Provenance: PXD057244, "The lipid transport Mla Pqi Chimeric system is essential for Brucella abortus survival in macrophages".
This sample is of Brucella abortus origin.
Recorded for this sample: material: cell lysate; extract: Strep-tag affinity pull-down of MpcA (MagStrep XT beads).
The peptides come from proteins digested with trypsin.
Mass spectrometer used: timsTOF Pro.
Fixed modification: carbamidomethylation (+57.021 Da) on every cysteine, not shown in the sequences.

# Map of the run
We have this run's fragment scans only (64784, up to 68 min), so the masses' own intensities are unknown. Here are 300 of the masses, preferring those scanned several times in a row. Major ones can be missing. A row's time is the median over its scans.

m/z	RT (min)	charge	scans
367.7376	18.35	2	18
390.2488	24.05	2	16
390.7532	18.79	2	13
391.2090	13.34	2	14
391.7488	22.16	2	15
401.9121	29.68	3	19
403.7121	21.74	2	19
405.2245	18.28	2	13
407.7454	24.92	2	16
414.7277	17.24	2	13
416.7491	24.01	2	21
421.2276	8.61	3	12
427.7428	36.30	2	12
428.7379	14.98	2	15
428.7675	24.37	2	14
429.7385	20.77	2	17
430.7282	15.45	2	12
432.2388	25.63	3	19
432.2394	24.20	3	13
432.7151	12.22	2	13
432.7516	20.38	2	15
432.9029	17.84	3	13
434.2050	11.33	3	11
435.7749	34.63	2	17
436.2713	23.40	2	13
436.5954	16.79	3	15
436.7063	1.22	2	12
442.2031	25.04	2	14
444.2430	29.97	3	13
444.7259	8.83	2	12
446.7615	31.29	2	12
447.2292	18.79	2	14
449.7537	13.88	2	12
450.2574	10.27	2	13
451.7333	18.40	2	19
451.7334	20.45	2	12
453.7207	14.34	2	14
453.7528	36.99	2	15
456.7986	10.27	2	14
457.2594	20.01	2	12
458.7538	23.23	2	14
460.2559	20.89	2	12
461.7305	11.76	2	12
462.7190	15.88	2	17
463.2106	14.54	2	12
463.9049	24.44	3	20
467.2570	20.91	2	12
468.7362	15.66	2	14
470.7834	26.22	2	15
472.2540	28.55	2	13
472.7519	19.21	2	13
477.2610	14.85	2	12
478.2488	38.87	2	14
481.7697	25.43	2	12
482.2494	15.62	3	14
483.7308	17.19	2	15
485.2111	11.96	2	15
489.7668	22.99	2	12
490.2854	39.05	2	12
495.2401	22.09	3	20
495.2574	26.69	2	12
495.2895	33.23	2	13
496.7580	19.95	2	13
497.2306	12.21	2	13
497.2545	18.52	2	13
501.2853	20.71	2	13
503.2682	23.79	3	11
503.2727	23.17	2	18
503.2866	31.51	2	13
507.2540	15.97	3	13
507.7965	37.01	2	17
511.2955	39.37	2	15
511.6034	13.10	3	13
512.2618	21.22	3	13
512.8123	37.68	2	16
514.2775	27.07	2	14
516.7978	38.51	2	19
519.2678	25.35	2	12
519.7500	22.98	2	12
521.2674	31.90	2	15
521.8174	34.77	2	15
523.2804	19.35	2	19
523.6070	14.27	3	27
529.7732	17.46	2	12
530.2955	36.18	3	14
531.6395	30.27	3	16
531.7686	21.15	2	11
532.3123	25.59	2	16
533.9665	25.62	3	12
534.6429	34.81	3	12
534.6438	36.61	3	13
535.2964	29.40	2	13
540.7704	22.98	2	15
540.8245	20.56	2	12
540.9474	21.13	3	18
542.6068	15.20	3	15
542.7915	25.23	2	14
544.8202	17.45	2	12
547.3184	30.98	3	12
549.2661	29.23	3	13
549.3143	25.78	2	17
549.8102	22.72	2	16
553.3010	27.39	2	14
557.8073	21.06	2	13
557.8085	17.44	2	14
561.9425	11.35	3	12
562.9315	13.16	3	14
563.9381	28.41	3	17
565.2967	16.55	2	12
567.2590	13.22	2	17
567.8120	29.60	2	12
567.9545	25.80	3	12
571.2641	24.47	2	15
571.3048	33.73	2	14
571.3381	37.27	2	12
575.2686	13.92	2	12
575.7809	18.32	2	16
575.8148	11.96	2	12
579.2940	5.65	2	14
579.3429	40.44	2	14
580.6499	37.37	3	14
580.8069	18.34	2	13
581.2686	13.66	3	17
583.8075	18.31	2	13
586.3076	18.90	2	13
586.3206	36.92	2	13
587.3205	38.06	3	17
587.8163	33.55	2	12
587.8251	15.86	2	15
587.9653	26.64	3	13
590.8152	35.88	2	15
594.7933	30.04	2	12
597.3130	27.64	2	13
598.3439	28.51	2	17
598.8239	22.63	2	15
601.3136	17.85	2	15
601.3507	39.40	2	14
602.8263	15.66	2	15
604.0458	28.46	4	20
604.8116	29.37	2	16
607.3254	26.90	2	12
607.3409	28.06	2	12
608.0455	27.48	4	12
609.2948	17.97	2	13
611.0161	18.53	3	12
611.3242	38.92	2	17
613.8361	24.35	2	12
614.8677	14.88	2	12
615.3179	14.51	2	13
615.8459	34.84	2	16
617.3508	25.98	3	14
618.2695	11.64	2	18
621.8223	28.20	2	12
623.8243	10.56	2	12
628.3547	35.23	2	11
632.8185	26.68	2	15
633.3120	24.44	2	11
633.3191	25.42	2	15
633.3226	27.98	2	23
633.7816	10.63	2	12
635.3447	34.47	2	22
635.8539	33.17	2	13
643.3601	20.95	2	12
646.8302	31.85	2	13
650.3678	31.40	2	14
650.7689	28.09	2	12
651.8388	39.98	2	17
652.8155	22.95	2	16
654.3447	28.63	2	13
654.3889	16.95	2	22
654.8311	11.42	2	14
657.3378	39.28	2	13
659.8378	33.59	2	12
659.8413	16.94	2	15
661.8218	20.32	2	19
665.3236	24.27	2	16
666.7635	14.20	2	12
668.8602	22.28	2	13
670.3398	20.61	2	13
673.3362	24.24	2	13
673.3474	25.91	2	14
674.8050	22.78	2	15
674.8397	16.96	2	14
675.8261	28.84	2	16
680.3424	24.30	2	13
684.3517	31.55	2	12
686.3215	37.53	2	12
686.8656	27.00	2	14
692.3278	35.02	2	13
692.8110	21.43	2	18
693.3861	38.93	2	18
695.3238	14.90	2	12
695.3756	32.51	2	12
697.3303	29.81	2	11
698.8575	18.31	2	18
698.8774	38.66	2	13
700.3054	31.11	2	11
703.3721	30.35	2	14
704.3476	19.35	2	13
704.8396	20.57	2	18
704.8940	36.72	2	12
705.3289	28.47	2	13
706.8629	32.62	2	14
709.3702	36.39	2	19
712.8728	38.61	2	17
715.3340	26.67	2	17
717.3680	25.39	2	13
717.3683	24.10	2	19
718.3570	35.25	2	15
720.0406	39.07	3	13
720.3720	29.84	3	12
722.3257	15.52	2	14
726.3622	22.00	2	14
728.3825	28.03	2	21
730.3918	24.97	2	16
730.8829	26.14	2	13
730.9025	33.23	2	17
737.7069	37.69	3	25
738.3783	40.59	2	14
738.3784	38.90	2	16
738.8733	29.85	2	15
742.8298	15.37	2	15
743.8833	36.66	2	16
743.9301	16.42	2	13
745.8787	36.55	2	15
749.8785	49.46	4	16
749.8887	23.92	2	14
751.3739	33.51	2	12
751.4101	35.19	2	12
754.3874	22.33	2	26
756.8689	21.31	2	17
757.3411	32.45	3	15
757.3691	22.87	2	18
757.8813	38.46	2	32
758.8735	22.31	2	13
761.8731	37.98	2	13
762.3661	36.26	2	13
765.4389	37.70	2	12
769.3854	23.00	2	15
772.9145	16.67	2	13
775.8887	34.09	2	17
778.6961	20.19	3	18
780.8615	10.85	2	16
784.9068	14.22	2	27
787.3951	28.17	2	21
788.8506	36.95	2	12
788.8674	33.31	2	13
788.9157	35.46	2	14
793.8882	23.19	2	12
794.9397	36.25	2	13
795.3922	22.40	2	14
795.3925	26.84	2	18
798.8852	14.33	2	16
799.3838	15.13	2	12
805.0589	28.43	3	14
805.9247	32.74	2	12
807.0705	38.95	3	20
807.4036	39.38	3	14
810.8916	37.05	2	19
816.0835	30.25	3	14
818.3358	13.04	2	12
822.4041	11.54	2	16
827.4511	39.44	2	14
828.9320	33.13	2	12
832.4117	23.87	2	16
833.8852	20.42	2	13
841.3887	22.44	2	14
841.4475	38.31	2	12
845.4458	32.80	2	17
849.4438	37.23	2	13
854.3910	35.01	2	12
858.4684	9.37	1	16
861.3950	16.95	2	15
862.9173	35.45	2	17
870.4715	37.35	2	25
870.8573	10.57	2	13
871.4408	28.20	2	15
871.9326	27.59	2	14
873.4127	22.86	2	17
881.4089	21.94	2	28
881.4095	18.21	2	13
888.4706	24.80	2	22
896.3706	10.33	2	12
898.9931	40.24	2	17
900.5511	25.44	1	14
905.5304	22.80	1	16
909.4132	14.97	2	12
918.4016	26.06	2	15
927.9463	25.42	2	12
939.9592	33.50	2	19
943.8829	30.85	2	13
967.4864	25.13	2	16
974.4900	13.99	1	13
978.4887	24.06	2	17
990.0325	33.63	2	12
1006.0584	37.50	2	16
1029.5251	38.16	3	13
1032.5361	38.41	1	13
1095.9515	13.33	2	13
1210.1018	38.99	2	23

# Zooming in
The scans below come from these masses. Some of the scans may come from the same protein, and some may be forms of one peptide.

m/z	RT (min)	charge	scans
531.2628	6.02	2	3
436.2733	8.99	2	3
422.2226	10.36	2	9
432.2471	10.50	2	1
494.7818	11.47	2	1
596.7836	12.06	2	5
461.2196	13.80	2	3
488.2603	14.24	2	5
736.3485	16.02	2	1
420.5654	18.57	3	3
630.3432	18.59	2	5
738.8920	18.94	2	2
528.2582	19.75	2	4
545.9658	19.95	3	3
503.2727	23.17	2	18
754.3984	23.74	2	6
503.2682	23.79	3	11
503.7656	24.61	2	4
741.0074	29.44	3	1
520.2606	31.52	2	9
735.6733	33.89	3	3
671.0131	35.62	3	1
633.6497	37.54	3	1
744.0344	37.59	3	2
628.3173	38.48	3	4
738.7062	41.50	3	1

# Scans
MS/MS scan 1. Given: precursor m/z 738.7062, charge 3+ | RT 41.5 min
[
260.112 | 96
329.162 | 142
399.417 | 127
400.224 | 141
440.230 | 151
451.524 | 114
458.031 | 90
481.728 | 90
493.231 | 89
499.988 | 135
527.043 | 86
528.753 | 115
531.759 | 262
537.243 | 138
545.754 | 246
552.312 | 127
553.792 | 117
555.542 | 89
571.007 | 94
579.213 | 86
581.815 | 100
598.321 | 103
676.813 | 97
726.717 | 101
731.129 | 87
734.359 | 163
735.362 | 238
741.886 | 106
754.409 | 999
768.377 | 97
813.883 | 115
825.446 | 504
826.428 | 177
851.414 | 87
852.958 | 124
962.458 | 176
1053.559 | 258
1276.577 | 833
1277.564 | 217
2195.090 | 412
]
Ion assignments: y4+ (552.31) | y6+ +TT (754.41) | y7+ +A (825.45) | y9+ +DI (1053.56) | y11++ +AA (598.32) | b8+ (734.36) | b10+ +PM (962.46) | b10++ (481.73) | b12++ +GA (545.75) | b14+ +AD (1276.58) | y10-H2O++ (553.79) | b12-NH3++ (537.24)
What it could be:
- ANSGHPGLPMGAADIATTLYTR (0.90)
From: Transketolase (tkt, Q57BF3)

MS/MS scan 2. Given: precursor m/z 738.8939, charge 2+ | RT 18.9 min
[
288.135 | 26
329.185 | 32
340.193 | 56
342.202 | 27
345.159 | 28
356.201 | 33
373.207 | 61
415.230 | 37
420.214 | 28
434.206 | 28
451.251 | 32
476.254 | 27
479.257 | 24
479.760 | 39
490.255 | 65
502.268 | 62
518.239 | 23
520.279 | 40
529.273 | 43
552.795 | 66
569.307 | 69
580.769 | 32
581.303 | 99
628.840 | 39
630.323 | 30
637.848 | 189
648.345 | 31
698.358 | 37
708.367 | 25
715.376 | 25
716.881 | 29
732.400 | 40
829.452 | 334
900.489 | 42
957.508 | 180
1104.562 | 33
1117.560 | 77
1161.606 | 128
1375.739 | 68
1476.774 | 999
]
Ion assignments: y5+ (490.26) | y7+ +NK (732.40) | y8+ +P (829.45) | y8++ (415.23) | y9+ +A (900.49) | y10+ +G (957.51) | y10++ (479.26) | y11+ +F (1104.56) | y11++ (552.80) | y12+ +G (1161.61) | y12++ (581.30) | y13++ +I (637.85) | y14+ +T (1375.74) | b4+ (373.21) | b5+ +F (520.28) | b7+ +GA (648.35) | y7-NH3+ (715.38) | y13-H2O++ (628.84) | b5-H2O+ (502.27) | b7-H2O+ (630.32) | parent+ (1476.77) | int PNKAGT (569.31)
What it could be:
- TTIGFGAPNKAGTNK (0.99)
From: Transketolase (tkt, Q57BF3)

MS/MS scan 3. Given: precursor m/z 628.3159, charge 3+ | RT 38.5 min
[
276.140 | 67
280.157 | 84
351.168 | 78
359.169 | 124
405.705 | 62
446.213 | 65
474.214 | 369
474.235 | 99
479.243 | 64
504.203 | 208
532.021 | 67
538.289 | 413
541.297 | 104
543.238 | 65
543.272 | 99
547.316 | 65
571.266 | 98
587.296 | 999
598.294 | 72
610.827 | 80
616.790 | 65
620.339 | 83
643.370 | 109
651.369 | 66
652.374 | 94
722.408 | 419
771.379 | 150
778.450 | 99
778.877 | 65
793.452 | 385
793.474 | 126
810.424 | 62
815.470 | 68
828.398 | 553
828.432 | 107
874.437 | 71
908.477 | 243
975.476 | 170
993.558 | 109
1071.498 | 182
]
Ion assignments: y4+ (538.29) | y5+ +I (651.37) | y6+ +A (722.41) | y7+ +A (793.45) | y8+ +D (908.48) | b4+ (474.21) | b5+ +L (587.30) | b7+ +PS (771.38) | b8+ +G (828.40) | b9+ +F (975.48) | b12++ +DAA (616.79) | b8-H2O++ (405.71) | b9-H2O++ (479.24) | b15-NH3++ (778.88)
What it could be:
- MRGELPSGFDAAIVEYK (0.99)
From: Transketolase (tkt, Q57BF3)

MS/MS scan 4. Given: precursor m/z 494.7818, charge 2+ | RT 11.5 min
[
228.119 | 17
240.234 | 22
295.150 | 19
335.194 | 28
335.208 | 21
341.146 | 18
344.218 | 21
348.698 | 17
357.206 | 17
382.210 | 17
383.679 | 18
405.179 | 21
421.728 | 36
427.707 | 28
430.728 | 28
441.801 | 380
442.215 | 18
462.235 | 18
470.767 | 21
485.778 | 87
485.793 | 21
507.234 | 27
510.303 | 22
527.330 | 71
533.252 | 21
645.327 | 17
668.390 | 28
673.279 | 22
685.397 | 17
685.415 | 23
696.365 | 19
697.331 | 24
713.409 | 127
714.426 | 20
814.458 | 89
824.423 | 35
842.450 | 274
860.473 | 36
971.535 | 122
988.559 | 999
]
Ion assignments: y3+ +WEK (462.24) | y6+ +RLE (860.47) | y6++ (430.73) | b4+ (527.33) | b5+ +W (713.41) | b5++ (357.21) | b6+ +E (842.45) | b6++ (421.73) | b4-NH3+ (510.30) | b5-NH3++ (348.70) | a5+ (685.42) | a6+ (814.46) | parent-H2O++ (485.78) | parent+ (988.56)
What it could be:
- KRLEWEK (0.85)
From: Transketolase (tkt, Q57BF3)

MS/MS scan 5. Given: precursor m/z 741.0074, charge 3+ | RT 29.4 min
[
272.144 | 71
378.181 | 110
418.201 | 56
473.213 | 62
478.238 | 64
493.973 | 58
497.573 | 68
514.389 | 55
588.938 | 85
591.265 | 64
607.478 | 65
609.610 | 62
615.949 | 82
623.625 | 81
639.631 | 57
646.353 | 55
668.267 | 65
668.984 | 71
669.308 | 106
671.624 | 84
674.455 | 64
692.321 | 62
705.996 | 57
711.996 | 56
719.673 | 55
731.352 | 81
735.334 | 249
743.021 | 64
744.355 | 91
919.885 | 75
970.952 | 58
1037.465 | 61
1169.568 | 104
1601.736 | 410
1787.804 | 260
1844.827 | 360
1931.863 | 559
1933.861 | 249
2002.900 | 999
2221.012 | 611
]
Ion assignments: y14++ (744.36) | y15+ +N (1601.74) | y16+ +W (1787.80) | y17+ +G (1844.83) | y18+ +S (1931.86) | y19+ +A (2002.90) | y20++ +A (1037.47) | b3-H2O+ (272.14) | parent-CH4SO+++ (719.67) | parent-NH3+++ (735.33) | parent+ (2221.01)
What it could be:
- FAASGWNTM[Oxidation]AVDGHDQDAIAK (0.90)
From: Transketolase (tkt, Q57BF3)

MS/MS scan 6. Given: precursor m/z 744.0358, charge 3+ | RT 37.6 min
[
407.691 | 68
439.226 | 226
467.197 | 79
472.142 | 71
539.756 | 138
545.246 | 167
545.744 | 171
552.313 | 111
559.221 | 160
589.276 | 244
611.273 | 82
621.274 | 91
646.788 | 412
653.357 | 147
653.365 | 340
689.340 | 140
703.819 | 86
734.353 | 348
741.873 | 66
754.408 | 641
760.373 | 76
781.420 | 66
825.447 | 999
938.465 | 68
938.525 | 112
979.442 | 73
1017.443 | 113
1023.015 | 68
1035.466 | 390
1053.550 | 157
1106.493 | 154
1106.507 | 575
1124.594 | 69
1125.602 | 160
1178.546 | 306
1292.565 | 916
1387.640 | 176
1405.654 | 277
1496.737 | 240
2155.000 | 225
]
Relative to scan 1, this peptide measures about 15.99 Da heavier. The peaks in common include that scan's b8+, y4+, y6+, y7+ and y9+. Shifted by that mass: scan 1's b14+ to 1292.57.
Ion assignments: y3+ +YTR (439.23) | y4+ +L (552.31) | y5+ +T (653.37) | y6+ +T (754.41) | y7+ +A (825.45) | y8+ +I (938.53) | y9+ +D (1053.55) | y10+ +A (1124.59) | y14+ (1496.74) | y20++ (1023.02) | b5+ (467.20) | b7+ +PG (621.27) | b8+ +L (734.35) | b11+ +PM[Oxidation]G (1035.47) | b12+ +A (1106.51) | b13++ +A (589.28) | b14+ +D (1292.57) | b14++ (646.79) | b15+ +I (1405.65) | b9-NH3++ (407.69) | b11-H2O+ (1017.44) | b12-NH3++ (545.25) | b15-H2O+ (1387.64) | int PM[Oxidation]GAAD (559.22) | b12-NH3++ M+1 (545.74)
What it could be:
- ANSGHPGLPM[Oxidation]GAADIATTLYTR (0.99)
From: Transketolase (tkt, Q57BF3)

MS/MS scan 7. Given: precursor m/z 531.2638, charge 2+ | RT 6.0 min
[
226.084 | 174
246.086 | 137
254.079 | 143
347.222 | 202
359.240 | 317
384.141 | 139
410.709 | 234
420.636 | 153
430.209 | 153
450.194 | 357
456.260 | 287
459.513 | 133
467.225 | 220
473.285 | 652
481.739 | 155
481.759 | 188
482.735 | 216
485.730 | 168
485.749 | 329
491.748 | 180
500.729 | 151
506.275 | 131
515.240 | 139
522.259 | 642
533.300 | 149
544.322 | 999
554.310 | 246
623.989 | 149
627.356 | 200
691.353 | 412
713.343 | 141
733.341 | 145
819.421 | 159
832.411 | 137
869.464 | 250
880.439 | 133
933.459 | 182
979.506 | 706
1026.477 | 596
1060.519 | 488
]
Ion assignments: y3+ +AIR (359.24) | y4+ +N (473.29) | y5+ +A (544.32) | y6+ +M[Oxidation] (691.35) | y7+ +Q (819.42) | y8+ +N (933.46) | y4-NH3+ (456.26) | y6-CH4SO+ (627.36) | y8-CH4SO+ (869.46) | b2-NH3+ (226.08) | parent-H2O++ (522.26)
What it could be:
- QNQM[Oxidation]ANAIR (0.99)
From: Transketolase (tkt, Q57BF3)

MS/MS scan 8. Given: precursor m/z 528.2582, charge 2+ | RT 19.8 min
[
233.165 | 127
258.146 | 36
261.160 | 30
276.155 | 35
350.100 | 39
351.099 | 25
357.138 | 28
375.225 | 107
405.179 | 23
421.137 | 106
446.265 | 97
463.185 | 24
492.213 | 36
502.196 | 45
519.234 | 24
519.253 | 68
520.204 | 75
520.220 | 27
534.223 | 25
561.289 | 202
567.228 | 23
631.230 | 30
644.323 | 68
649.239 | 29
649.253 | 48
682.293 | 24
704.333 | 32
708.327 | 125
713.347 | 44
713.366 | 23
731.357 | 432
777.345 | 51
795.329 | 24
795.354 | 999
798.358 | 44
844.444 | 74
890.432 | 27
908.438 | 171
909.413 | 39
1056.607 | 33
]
Ion assignments: y2+ +EK (276.16) | y3+ +V (375.23) | y4+ +A (446.27) | y5+ +D (561.29) | y6+ +M[Oxidation] (708.33) | y7+ +S (795.35) | y8+ +L (908.44) | b2+ +FL (261.16) | b8+ (909.41) | y2-H2O+ (258.15) | y6-CH4SO+ (644.32) | y7-CH4SO+ (731.36) | y7-H2O+ (777.35) | y8-CH4SO+ (844.44) | y8-H2O+ (890.43) | a2+ (233.17) | parent-H2O++ (519.25) | int SM[Oxidation]D (350.10) | int SM[Oxidation]DA (421.14) | int LSM[Oxidation]D (463.19)
What it could be:
- FLSM[Oxidation]DAVEK (0.99)
From: Transketolase (tkt, Q57BF3)

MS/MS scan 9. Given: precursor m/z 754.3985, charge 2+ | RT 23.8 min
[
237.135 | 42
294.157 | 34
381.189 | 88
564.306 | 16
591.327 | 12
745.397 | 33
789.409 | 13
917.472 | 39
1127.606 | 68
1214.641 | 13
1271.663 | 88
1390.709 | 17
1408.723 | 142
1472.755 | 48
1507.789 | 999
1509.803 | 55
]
Ion assignments: y7+ (789.41) | y9+ +GA (917.47) | y11+ +PL (1127.61) | y11++ (564.31) | y12+ +S (1214.64) | y13+ +G (1271.66) | y14+ +H (1408.72) | b2+ +VH (237.14) | b3+ +G (294.16) | b4+ +S (381.19) | b6+ +PL (591.33) | y14-H2O+ (1390.71) | parent-H2O++ (745.40) | parent+ (1507.79)
What it could be:
- VHGSPLGAEEIAATR (0.90)
From: Transketolase (tkt, Q57BF3)

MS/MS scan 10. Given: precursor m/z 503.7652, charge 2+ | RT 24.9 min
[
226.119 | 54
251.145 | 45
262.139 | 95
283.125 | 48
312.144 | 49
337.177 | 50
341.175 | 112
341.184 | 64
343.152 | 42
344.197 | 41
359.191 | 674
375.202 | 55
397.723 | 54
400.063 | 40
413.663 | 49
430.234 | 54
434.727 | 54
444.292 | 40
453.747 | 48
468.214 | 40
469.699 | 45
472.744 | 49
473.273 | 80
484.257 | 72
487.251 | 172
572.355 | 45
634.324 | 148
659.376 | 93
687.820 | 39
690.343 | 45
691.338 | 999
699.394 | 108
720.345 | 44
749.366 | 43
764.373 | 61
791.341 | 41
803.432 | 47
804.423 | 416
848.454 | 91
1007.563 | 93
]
Relative to scan 2, the neutral mass is about 470.26 Da lighter. Shifted by that mass: scan 2's y7+ to 262.14 (y2+ here), y8+ to 359.19 (y3+ here), y10+ to 487.25 (y5+ here), y12+ to 691.34 (y7+ here).
Ion assignments: y2+ +N[Deamidated]K (262.14) | y3+ +P (359.19) | y5+ +GA (487.25) | y6+ +F (634.32) | y7+ +G (691.34) | y8+ +I (804.42) | y3-H2O+ (341.18) | int GAP (226.12) | int IGFG (375.20)
What it could be:
- TTIGFGAPN[Deamidated]K (0.98)
From: Transketolase (tkt, Q57BF3)

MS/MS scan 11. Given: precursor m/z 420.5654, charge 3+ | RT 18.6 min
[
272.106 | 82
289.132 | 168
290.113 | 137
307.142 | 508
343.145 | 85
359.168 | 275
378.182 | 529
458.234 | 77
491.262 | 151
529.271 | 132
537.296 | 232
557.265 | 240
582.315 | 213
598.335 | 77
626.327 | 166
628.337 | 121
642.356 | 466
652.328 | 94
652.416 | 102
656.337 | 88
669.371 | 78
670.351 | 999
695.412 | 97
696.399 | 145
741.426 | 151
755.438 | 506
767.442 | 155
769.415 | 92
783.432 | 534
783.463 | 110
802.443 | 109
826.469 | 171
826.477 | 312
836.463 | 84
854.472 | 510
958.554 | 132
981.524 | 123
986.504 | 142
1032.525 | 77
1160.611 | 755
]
Ion assignments: y2+ +CK (307.14) | y3+ +A (378.18) | y4+ +I (491.26) | y7+ +PTL (802.44) | y8+ +R (958.55) | y9++ +D (537.30) | y10+ +S (1160.61) | b4+ (458.23) | b6+ +PT (656.34) | b7+ +L (769.42) | y2-H2O+ (289.13) | y2-NH3+ (290.11) | a6+ (628.34) | a7+ (741.43) | int SDR (359.17)
What it could be:
- VSDRPTLIACK (0.99)
From: Transketolase (tkt, Q57BF3)

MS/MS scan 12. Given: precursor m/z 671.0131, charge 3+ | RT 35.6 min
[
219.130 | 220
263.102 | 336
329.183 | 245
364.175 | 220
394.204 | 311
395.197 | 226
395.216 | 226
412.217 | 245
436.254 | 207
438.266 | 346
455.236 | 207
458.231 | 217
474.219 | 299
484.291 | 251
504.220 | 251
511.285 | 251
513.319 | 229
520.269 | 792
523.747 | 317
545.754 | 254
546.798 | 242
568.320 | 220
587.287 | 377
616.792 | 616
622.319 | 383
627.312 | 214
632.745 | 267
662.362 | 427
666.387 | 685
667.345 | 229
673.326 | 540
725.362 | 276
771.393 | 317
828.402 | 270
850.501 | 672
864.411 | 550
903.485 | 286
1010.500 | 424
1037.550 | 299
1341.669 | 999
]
Against scan 3, the neutral mass is about 128.09 Da heavier. The peaks in common include that scan's b4+, b5+, b7+, b8+ and b12++. Shifted by that mass: scan 3's y4+ to 666.39 (y5+ here), y6+ to 850.50 (y7+ here).
Ion assignments: y3+ +YKK (438.27) | y5+ +VE (666.39) | y7+ +AI (850.50) | b4+ (474.22) | b5+ +L (587.29) | b7+ +PS (771.39) | b8+ +G (828.40) | b10++ +FD (545.75) | b12++ +AA (616.79) | b13++ +I (673.33)
What it could be:
- MRGELPSGFDAAIVEYKK (0.99)
From: Transketolase (tkt, Q57BF3)

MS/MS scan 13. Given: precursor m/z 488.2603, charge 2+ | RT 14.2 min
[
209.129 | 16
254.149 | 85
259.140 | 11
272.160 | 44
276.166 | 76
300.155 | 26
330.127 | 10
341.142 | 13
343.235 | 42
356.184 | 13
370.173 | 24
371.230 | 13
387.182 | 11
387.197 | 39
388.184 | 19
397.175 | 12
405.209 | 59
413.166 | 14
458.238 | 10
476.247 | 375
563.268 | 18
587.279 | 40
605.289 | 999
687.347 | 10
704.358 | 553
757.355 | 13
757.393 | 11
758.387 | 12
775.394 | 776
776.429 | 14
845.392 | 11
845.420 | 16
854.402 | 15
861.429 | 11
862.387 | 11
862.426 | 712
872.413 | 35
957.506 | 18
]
Ion assignments: y2+ +TR (276.17) | y3+ +E (405.21) | y4+ +A (476.25) | y5+ +E (605.29) | y6+ +V (704.36) | y7+ +A (775.39) | y8+ +S (862.43) | b3+ +LSA (272.16) | b4+ +V (371.23) | y2-NH3+ (259.14) | y3-H2O+ (387.20) | y3-NH3+ (388.18) | y4-H2O+ (458.24) | y5-H2O+ (587.28) | y8-NH3+ (845.39) | b3-H2O+ (254.15) | a4+ (343.24) | int AVE (300.16) | int EAE (330.13)
What it could be:
- LSAVEAETR (0.99)
From: Transketolase (tkt, Q57BF3)

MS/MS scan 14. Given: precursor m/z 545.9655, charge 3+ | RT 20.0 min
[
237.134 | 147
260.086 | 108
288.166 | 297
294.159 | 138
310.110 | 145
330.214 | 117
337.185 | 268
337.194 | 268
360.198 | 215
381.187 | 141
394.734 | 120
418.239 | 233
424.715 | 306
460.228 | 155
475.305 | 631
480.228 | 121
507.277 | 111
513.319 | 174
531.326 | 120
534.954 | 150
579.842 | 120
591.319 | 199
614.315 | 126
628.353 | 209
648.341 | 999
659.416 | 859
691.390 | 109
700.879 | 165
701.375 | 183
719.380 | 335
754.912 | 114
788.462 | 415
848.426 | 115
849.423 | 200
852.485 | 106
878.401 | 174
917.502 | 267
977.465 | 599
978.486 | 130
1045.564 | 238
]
Against scan 9, this peptide measures about 128.09 Da heavier. Recurring here: that scan's b2+, b3+, b4+ and b6+. Moved by the same mass, divided by the ion's charge: that scan's y7+ to 917.50 (y8+ here), y9+ to 1045.56 (y10+ here), y11++ to 628.35 (y12++ here).
Ion assignments: y4+ (475.31) | y6+ +IA (659.42) | y6++ (330.21) | y7+ +E (788.46) | y7++ (394.73) | y8+ +E (917.50) | y10+ +GA (1045.56) | y12++ +PL (628.35) | b2+ +VH (237.13) | b3+ +G (294.16) | b4+ +S (381.19) | b6+ +PL (591.32) | b7+ +G (648.34) | b8+ +A (719.38) | b8++ (360.20) | b9+ +E (848.43) | b9++ (424.72) | b10+ +E (977.47) | b5-H2O+ (460.23) | b8-H2O+ (701.38) | b10-H2O++ (480.23) | a8+ (691.39)
What it could be:
- VHGSPLGAEEIAATRK (0.98)
From: Transketolase (tkt, Q57BF3)

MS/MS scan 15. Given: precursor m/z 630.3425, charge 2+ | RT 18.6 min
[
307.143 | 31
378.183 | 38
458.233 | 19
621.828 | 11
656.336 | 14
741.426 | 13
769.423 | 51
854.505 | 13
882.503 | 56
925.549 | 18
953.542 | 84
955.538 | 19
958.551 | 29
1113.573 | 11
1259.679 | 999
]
Same neutral mass as scan 11, in a different charge state and at about the same time. Shared peaks include that scan's b4+, b6+, b7+, y2+, y3+ and y8+.
Ion assignments: y2+ +CK (307.14) | y3+ +A (378.18) | y8+ (958.55) | b4+ (458.23) | b6+ +PT (656.34) | b7+ +L (769.42) | b8+ +I (882.50) | b9+ +A (953.54) | b10+ +C (1113.57) | a7+ (741.43) | a8+ (854.51) | a9+ (925.55) | parent-NH3++ (621.83) | parent+ (1259.68)
What it could be:
- VSDRPTLIACK (0.99)
From: Transketolase (tkt, Q57BF3)

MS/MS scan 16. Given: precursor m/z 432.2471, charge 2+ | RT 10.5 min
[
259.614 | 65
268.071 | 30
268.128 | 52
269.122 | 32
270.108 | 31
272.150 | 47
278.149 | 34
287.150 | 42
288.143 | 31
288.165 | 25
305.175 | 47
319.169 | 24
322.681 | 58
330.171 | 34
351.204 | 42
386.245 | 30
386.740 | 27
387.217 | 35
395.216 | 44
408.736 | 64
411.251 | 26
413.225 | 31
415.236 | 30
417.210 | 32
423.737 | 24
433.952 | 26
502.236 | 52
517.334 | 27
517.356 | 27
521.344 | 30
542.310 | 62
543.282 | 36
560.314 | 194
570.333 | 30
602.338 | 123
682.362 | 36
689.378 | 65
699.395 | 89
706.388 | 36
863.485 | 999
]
Ion assignments: y3+ +GSR (319.17) | y5+ +QL (560.31) | b5+ (602.34) | b6+ +S (689.38) | y4-NH3+ (415.24) | y5-H2O+ (542.31) | y5-NH3+ (543.28) | y5-NH3++ (272.15) | y6-NH3+ (699.40) | b2-NH3+ (287.15) | parent-NH3++ (423.74) | parent+ (863.49)
What it could be:
- FRQLGSR (0.70)
From: Transketolase (tkt, Q57BF3), if the peptide is right

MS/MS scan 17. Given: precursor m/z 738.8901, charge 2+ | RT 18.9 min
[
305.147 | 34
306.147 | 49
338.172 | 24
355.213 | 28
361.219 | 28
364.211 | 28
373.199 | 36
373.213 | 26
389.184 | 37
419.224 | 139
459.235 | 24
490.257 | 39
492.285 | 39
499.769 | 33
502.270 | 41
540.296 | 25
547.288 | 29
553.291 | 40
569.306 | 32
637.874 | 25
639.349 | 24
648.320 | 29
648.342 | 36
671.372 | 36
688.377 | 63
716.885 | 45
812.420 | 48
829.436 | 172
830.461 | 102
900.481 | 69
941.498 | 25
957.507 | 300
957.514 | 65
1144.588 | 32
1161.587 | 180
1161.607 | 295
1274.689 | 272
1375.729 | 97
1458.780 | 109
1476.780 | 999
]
The same precursor as scan 2 and at about the same time. Recurring here: that scan's b4+, b7+, y5+, y8+, y9+, y10+, y12+ and y14+.
Ion assignments: y4+ (419.22) | y5+ +A (490.26) | y8+ +PNK (829.44) | y9+ +A (900.48) | y10+ +G (957.51) | y12+ +GF (1161.61) | y13+ +I (1274.69) | y14+ +T (1375.73) | y14++ (688.38) | b4+ (373.21) | b7+ +FGA (648.34) | y8-NH3+ (812.42) | y12-NH3+ (1144.59) | b5-H2O+ (502.27) | parent+ (1476.78) | int PNKAGT (569.31)
What it could be:
- TTIGFGAPNKAGTNK (0.99)
From: Transketolase (tkt, Q57BF3)

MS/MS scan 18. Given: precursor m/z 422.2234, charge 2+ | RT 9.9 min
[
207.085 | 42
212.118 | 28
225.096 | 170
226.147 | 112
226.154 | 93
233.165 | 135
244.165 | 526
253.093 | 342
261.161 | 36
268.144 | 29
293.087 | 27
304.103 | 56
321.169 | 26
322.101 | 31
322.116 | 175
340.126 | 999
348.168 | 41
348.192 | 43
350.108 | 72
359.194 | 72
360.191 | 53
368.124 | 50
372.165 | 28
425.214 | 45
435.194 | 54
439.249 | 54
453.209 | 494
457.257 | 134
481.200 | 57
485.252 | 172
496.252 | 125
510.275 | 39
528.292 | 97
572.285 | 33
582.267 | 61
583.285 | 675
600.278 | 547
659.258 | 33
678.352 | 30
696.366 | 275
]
Ion assignments: y2+ +PK (244.17) | y3+ +D (359.19) | y4+ +H (496.25) | y5+ +S (583.29) | y6+ +L (696.37) | b2+ +FL (261.16) | b3+ +S (348.19) | b4+ +H (485.25) | b5+ +D (600.28) | y2-H2O+ (226.15) | y6-H2O+ (678.35) | b5-H2O+ (582.27) | a2+ (233.17) | a4+ (457.26) | a5+ (572.29) | int SH (225.10) | int HD (253.09) | int SHD-H2O (322.12) | int SHD (340.13) | int LSHD (453.21)
What it could be:
- FLSHDPK (0.99)
From: Transketolase (tkt, Q57BF3)

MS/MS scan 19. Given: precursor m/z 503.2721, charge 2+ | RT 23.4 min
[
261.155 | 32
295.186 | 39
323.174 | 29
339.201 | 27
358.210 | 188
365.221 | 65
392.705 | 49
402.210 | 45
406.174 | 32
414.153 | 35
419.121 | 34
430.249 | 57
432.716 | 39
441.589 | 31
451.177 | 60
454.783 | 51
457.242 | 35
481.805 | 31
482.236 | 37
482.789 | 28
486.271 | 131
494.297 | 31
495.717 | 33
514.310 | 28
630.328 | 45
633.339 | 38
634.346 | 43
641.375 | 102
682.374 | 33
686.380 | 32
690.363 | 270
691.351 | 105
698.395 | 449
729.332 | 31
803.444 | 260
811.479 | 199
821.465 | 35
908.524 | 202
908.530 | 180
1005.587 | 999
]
Against scan 10, the neutral mass is about 0.99 Da lighter. Shifted by that mass: that scan's y2+ to 261.16, y3+ to 358.21, y5+ to 486.27, y6+ to 633.34, y7+ to 690.36.
Ion assignments: y2+ +NK (261.16) | y3+ +P (358.21) | y5+ +GA (486.27) | y6+ +F (633.34) | y7+ +G (690.36) | y8+ +I (803.44) | b7-H2O+ (630.33)
What it could be:
- TTIGFGAPNK (0.99)
From: Transketolase (tkt, Q57BF3)

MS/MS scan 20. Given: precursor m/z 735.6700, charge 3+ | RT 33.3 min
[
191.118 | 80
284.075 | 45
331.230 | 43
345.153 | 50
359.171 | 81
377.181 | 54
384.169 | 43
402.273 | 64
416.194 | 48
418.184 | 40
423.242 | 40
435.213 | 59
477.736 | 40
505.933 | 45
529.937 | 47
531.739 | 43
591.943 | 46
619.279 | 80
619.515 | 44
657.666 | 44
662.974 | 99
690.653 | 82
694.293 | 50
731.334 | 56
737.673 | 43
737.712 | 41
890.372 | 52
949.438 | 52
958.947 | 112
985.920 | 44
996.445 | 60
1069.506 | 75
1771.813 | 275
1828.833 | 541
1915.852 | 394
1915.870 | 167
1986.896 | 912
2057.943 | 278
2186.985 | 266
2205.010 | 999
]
Against scan 5, this peptide measures about 16.01 Da lighter. Moved by the same mass: that scan's y16+ to 1771.81, y17+ to 1828.83, y18+ to 1915.85, y19+ to 1986.90.
Ion assignments: y3+ +IAK (331.23) | y4+ +A (402.27) | y9++ (477.74) | y10+ +D (1069.51) | y16+ (1771.81) | y17+ +G (1828.83) | y18+ +S (1915.85) | y19+ +A (1986.90) | y19+++ (662.97) | y20+ +A (2057.94) | b4+ (377.18) | y18-H2O++ (949.44) | b4-H2O+ (359.17) | b5-H2O+ (416.19) | b19-NH3++ (985.92) | a2+ (191.12) | parent+ (2205.01)
What it could be:
- FAASGWNTMAVDGHDQDAIAK (0.90)
From: Transketolase (tkt, Q57BF3)

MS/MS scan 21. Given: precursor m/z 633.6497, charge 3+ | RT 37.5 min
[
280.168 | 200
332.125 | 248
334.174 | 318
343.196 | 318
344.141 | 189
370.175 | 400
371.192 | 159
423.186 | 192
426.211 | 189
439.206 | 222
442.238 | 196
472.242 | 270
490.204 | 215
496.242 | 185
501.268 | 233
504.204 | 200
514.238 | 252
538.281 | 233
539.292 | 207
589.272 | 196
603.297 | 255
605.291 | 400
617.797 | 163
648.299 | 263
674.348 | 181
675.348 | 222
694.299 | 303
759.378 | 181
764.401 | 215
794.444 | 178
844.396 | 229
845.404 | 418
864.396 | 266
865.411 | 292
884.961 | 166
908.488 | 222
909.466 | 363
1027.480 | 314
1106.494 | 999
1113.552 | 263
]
Against scan 3, this peptide measures about 16.00 Da heavier. Recurring here: scan 3's y4+ and y8+. Shifted by that mass: that scan's b4+ to 490.20, b5+ to 603.30, b8+ to 844.40.
Ion assignments: y4+ (538.28) | y8+ (908.49) | b4+ (490.20) | b5+ +L (603.30) | b8+ +PSG (844.40) | b9++ +F (496.24) | b10+ +D (1106.49) | b11++ +A (589.27) | b3-NH3+ (344.14) | b4-CH4SO+ (426.21) | b5-CH4SO+ (539.29) | int DAAI (371.19)
What it could be:
- M[Oxidation]RGELPSGFDAAIVEYK (0.90)
From: Transketolase (tkt, Q57BF3)

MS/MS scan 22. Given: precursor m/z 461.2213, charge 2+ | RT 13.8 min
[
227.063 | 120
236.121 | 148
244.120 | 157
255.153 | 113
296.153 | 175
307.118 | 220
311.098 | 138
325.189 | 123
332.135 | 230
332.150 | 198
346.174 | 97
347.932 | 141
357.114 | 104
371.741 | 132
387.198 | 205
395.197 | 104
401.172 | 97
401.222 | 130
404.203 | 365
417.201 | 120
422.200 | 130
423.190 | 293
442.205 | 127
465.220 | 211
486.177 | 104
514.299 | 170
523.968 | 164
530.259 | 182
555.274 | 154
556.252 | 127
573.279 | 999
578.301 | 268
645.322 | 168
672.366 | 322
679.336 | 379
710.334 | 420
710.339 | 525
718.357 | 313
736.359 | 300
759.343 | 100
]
Ion assignments: y3+ +PDR (387.20) | y4+ +W (573.28) | y5+ +H (710.34) | y6++ +P (404.20) | y4-H2O+ (555.27) | y4-NH3+ (556.25) | y6-H2O++ (395.20) | b3-NH3+ (332.14)
What it could be:
- NPHWPDR (0.98)
From: Transketolase (tkt, Q57BF3)

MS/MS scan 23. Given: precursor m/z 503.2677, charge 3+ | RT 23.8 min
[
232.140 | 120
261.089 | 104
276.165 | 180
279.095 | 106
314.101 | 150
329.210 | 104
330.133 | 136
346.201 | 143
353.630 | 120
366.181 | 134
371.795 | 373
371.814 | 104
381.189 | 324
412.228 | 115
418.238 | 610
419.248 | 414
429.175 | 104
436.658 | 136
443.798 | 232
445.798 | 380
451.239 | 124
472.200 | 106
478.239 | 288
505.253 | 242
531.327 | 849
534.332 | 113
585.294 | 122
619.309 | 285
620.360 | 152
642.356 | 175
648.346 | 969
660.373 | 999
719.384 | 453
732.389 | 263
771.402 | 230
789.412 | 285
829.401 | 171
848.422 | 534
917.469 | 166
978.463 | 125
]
Same neutral mass as scan 9, in a different charge state and at about the same time. The peaks in common include scan 9's b4+, y7+ and y9+.
Ion assignments: y2+ +TR (276.17) | y4+ +AA (418.24) | y5+ +I (531.33) | y6+ +E (660.37) | y7+ +E (789.41) | y9+ +GA (917.47) | b4+ (381.19) | b5+ +P (478.24) | b7+ +LG (648.35) | b8+ +A (719.38) | b9+ +E (848.42) | y6-H2O+ (642.36) | y7-H2O+ (771.40)
What it could be:
- VHGSPLGAEEIAATR (0.99)
From: Transketolase (tkt, Q57BF3)

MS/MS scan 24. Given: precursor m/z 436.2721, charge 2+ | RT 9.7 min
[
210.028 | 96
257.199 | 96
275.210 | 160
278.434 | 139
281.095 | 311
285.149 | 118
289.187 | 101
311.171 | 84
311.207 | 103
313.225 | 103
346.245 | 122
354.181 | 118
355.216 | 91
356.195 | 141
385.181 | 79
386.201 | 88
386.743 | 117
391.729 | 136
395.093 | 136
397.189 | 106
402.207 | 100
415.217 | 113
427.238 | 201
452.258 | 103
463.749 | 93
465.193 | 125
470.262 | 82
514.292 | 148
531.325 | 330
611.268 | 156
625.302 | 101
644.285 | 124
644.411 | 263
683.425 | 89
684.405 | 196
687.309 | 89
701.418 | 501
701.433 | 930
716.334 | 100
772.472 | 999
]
Ion assignments: y2+ +KK (275.21) | y3+ +A (346.25) | y5+ +NA (531.33) | y6+ +L (644.41) | y7+ +G (701.43) | y8+ +A (772.47) | y8++ (386.74) | y2-H2O+ (257.20) | y5-NH3+ (514.29) | y7-NH3+ (684.41) | int AGLN (356.20)
What it could be:
- VAGLNAAKK (0.99)
From: Transketolase (tkt, Q57BF3)

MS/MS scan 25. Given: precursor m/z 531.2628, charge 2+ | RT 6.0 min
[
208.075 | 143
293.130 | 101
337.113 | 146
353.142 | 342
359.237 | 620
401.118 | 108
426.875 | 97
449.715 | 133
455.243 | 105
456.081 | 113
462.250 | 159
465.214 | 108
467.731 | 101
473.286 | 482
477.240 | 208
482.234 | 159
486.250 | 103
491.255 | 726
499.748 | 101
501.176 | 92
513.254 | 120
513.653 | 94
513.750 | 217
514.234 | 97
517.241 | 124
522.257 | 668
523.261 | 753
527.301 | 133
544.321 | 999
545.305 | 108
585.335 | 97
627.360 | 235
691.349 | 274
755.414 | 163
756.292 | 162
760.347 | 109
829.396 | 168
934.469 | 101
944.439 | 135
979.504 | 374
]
Same precursor as scan 7 and at about the same time. Shared peaks include scan 7's y3+, y4+, y5+ and y6+.
Ion assignments: y3+ +AIR (359.24) | y4+ +N (473.29) | y5+ +A (544.32) | y6+ +M[Oxidation] (691.35) | y5-NH3+ (527.30) | y6-CH4SO+ (627.36) | y7-CH4SO+ (755.41) | b4-NH3+ (501.18) | parent-H2O++ (522.26)
What it could be:
- QNQM[Oxidation]ANAIR (0.99)
From: Transketolase (tkt, Q57BF3)

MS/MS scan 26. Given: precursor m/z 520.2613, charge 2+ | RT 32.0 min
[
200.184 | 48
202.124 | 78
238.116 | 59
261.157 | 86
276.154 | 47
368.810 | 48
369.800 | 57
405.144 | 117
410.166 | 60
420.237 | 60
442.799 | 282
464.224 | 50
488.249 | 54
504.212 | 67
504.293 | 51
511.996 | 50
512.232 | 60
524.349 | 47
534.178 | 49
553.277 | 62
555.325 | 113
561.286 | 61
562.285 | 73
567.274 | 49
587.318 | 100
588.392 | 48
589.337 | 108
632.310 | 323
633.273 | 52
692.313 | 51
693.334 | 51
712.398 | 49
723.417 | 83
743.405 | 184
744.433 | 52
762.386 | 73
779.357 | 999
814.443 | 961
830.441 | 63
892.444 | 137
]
Relative to scan 8, the neutral mass is about 15.99 Da lighter. The peaks in common include that scan's b2+, y2+ and y5+. Shifted by that mass: scan 8's y7+ to 779.36, y8+ to 892.44.
Ion assignments: y2+ +EK (276.15) | y5+ +DAV (561.29) | y7+ +SM (779.36) | y8+ +L (892.44) | b2+ +FL (261.16) | int SMDA (405.14)
What it could be:
- FLSMDAVEK (0.99)
From: Transketolase (tkt, Q57BF3)

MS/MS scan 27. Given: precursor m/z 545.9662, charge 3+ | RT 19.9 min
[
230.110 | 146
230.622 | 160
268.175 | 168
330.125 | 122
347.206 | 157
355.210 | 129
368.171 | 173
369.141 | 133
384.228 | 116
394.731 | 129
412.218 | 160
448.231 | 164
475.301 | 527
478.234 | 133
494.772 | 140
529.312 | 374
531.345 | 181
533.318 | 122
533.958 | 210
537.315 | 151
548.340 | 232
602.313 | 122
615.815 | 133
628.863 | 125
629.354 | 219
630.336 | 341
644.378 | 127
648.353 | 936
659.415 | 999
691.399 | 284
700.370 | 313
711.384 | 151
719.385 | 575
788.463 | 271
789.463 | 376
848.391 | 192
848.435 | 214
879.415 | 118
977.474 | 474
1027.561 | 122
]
The same precursor as scan 14 and at about the same time. Recurring here: that scan's b7+, b8+, b9+, b10+, y4+, y6+, y7+ and y7++.
Ion assignments: y4+ (475.30) | y6+ +IA (659.42) | y7+ +E (788.46) | y7++ (394.73) | y9++ +AE (494.77) | y14++ (700.37) | b5+ (478.23) | b7+ +LG (648.35) | b8+ +A (719.39) | b9+ +E (848.44) | b10+ +E (977.47) | y5-NH3+ (529.31) | y10-H2O+ (1027.56) | b5-H2O++ (230.62) | b7-H2O+ (630.34)
What it could be:
- VHGSPLGAEEIAATRK (0.90)
From: Transketolase (tkt, Q57BF3)

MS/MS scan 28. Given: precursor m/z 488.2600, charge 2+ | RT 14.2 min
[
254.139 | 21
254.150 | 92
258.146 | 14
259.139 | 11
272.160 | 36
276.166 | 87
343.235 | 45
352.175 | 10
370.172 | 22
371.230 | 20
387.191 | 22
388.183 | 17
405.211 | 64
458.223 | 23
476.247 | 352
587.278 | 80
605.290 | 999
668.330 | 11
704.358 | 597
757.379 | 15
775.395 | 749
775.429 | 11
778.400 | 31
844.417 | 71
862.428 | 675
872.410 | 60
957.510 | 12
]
The same precursor as scan 13 and at about the same time. The peaks in common include scan 13's b4+, y2+, y3+, y4+, y5+, y6+, y7+ and y8+.
Ion assignments: y2+ +TR (276.17) | y3+ +E (405.21) | y4+ +A (476.25) | y5+ +E (605.29) | y6+ +V (704.36) | y7+ +A (775.40) | y8+ +S (862.43) | b3+ +LSA (272.16) | b4+ +V (371.23) | y2-NH3+ (259.14) | y3-NH3+ (388.18) | y5-H2O+ (587.28) | y7-H2O+ (757.38) | y8-H2O+ (844.42) | b3-H2O+ (254.15) | a4+ (343.24) | int SAV (258.15)
What it could be:
- LSAVEAETR (0.99)
From: Transketolase (tkt, Q57BF3)

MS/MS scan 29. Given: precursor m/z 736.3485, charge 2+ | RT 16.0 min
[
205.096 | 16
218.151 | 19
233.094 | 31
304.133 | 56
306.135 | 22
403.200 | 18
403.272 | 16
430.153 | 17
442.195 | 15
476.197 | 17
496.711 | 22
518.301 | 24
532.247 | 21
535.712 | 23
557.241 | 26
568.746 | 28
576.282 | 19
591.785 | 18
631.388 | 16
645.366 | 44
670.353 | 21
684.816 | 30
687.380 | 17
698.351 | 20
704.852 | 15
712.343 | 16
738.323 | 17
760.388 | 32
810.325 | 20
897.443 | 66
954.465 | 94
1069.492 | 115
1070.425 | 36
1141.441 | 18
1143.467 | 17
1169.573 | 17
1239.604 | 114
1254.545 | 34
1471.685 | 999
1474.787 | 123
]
Ion assignments: y2+ +AK (218.15) | y6+ (645.37) | y7+ +D (760.39) | y8+ +H (897.44) | y9+ +G (954.47) | y10+ +D (1069.49) | y12+ +AV (1239.60) | b2+ +TM (233.09) | b3+ +A (304.13) | b4+ +V (403.20) | b10+ (1070.43) | b10++ (535.71) | b11+ +A (1141.44) | b12+ +I (1254.55) | b6-H2O+ (557.24) | parent+ (1471.69)
What it could be:
- TMAVDGHDQDAIAK (0.99)
From: Transketolase (tkt, Q57BF3)

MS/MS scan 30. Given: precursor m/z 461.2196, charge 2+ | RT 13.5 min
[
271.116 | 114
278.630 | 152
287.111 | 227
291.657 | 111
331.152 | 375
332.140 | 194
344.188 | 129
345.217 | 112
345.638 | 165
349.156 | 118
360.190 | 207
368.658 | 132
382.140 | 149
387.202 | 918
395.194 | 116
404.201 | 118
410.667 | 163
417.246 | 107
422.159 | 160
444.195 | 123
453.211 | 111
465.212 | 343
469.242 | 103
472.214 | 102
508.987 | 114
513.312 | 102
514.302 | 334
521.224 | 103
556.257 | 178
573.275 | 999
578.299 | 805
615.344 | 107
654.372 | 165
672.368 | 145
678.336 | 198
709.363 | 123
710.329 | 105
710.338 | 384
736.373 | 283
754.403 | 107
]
The same precursor as scan 22 and at about the same time. The peaks in common include scan 22's y3+, y4+, y5+ and y6++.
Ion assignments: y3+ +PDR (387.20) | y4+ +W (573.28) | y5+ +H (710.34) | y6++ +P (404.20) | b3+ +NPH (349.16) | y4-NH3+ (556.26) | y4-NH3++ (278.63) | y6-H2O++ (395.19) | b3-H2O+ (331.15) | b3-NH3+ (332.14)
What it could be:
- NPHWPDR (0.95)
From: Transketolase (tkt, Q57BF3)

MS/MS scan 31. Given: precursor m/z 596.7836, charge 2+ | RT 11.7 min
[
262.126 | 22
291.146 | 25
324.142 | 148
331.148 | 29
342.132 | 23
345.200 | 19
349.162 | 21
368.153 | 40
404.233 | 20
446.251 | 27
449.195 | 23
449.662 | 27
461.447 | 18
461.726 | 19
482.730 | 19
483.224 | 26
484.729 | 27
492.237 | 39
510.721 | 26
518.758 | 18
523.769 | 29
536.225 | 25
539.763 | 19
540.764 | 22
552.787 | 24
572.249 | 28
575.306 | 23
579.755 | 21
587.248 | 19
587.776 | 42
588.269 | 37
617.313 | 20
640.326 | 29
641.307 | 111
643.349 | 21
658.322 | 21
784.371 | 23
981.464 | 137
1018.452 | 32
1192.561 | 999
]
Against scan 22, this peptide measures about 271.12 Da heavier. Shifted by that mass, divided by the ion's charge: that scan's y3+ to 658.32 (y5+ here), y5+ to 981.46 (y7+ here), y6++ to 539.76 (y8++ here).
Ion assignments: y3+ +RDR (446.25) | y5+ +PD (658.32) | y7+ +HW (981.46) | y8++ +P (539.76) | b3+ +NPH (349.16) | b8+ (1018.45) | y5-NH3+ (641.31) | y7-NH3++ (482.73) | b3-H2O+ (331.15) | parent-H2O++ (587.78) | parent-NH3++ (588.27) | parent+ (1192.56) | int HWPD (536.23)
What it could be:
- NPHWPDRDR (0.99)
From: Transketolase (tkt, Q57BF3)

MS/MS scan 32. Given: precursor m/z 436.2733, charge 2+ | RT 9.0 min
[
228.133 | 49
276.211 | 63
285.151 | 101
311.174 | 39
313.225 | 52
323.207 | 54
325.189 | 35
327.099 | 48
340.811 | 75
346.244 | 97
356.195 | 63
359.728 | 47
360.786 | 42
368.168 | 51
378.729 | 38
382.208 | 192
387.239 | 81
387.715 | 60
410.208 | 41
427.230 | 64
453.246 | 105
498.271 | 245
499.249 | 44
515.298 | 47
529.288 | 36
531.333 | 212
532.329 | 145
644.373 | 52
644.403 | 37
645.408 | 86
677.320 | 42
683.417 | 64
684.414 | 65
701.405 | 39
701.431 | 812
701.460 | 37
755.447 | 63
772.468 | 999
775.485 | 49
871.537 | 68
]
Same precursor as scan 24. The peaks in common include scan 24's y3+, y5+, y6+, y7+ and y8+.
Ion assignments: y3+ +AKK (346.24) | y5+ +NA (531.33) | y6+ +L (644.40) | y7+ +G (701.43) | y8+ +A (772.47) | b3+ +VAG (228.13) | y7-NH3+ (684.41) | y8-NH3+ (755.45) | b4-H2O+ (323.21) | parent+ (871.54) | int AGLN (356.20)
What it could be:
- VAGLNAAKK (0.99)
From: Transketolase (tkt, Q57BF3)

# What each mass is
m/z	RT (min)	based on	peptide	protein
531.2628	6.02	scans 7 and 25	QNQM[Oxidation]ANAIR	tkt
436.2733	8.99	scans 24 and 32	VAGLNAAKK	tkt
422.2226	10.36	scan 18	FLSHDPK	tkt
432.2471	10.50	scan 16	FRQLGSR (uncertain)	tkt, if the peptide is right
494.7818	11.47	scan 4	KRLEWEK	tkt
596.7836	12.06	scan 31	NPHWPDRDR	tkt
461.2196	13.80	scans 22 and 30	NPHWPDR	tkt
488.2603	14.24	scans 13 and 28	LSAVEAETR	tkt
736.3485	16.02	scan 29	TMAVDGHDQDAIAK	tkt
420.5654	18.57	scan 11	VSDRPTLIACK	tkt
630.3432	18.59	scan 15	VSDRPTLIACK	tkt
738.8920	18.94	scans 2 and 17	TTIGFGAPNKAGTNK	tkt
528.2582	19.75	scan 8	FLSM[Oxidation]DAVEK	tkt
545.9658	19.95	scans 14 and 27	VHGSPLGAEEIAATRK	tkt
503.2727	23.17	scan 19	TTIGFGAPNK	tkt
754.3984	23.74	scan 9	VHGSPLGAEEIAATR	tkt
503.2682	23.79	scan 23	VHGSPLGAEEIAATR	tkt
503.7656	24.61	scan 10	TTIGFGAPN[Deamidated]K	tkt
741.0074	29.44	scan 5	FAASGWNTM[Oxidation]AVDGHDQDAIAK	tkt
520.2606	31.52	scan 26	FLSMDAVEK	tkt
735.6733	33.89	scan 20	FAASGWNTMAVDGHDQDAIAK	tkt
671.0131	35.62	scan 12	MRGELPSGFDAAIVEYKK	tkt
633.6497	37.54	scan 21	M[Oxidation]RGELPSGFDAAIVEYK	tkt
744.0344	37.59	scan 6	ANSGHPGLPM[Oxidation]GAADIATTLYTR	tkt
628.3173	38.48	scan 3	MRGELPSGFDAAIVEYK	tkt
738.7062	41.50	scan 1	ANSGHPGLPMGAADIATTLYTR	tkt

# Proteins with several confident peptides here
- Scans 1, 2, 3, 4, 5, 6, 7, 8, 9, 10, 11, 12, 13, 14, 15, 17, 18, 19, 20, 21, 22, 23, 24, 25, 26, 27, 28, 29, 30, 31 and 32: 18 peptides of Transketolase (tkt, Q57BF3). These scans cover residues 7-62, 206-226, 233-274, 295-309, 311-319 and 326-343 of its 663 residues. Scan 16 may belong here too.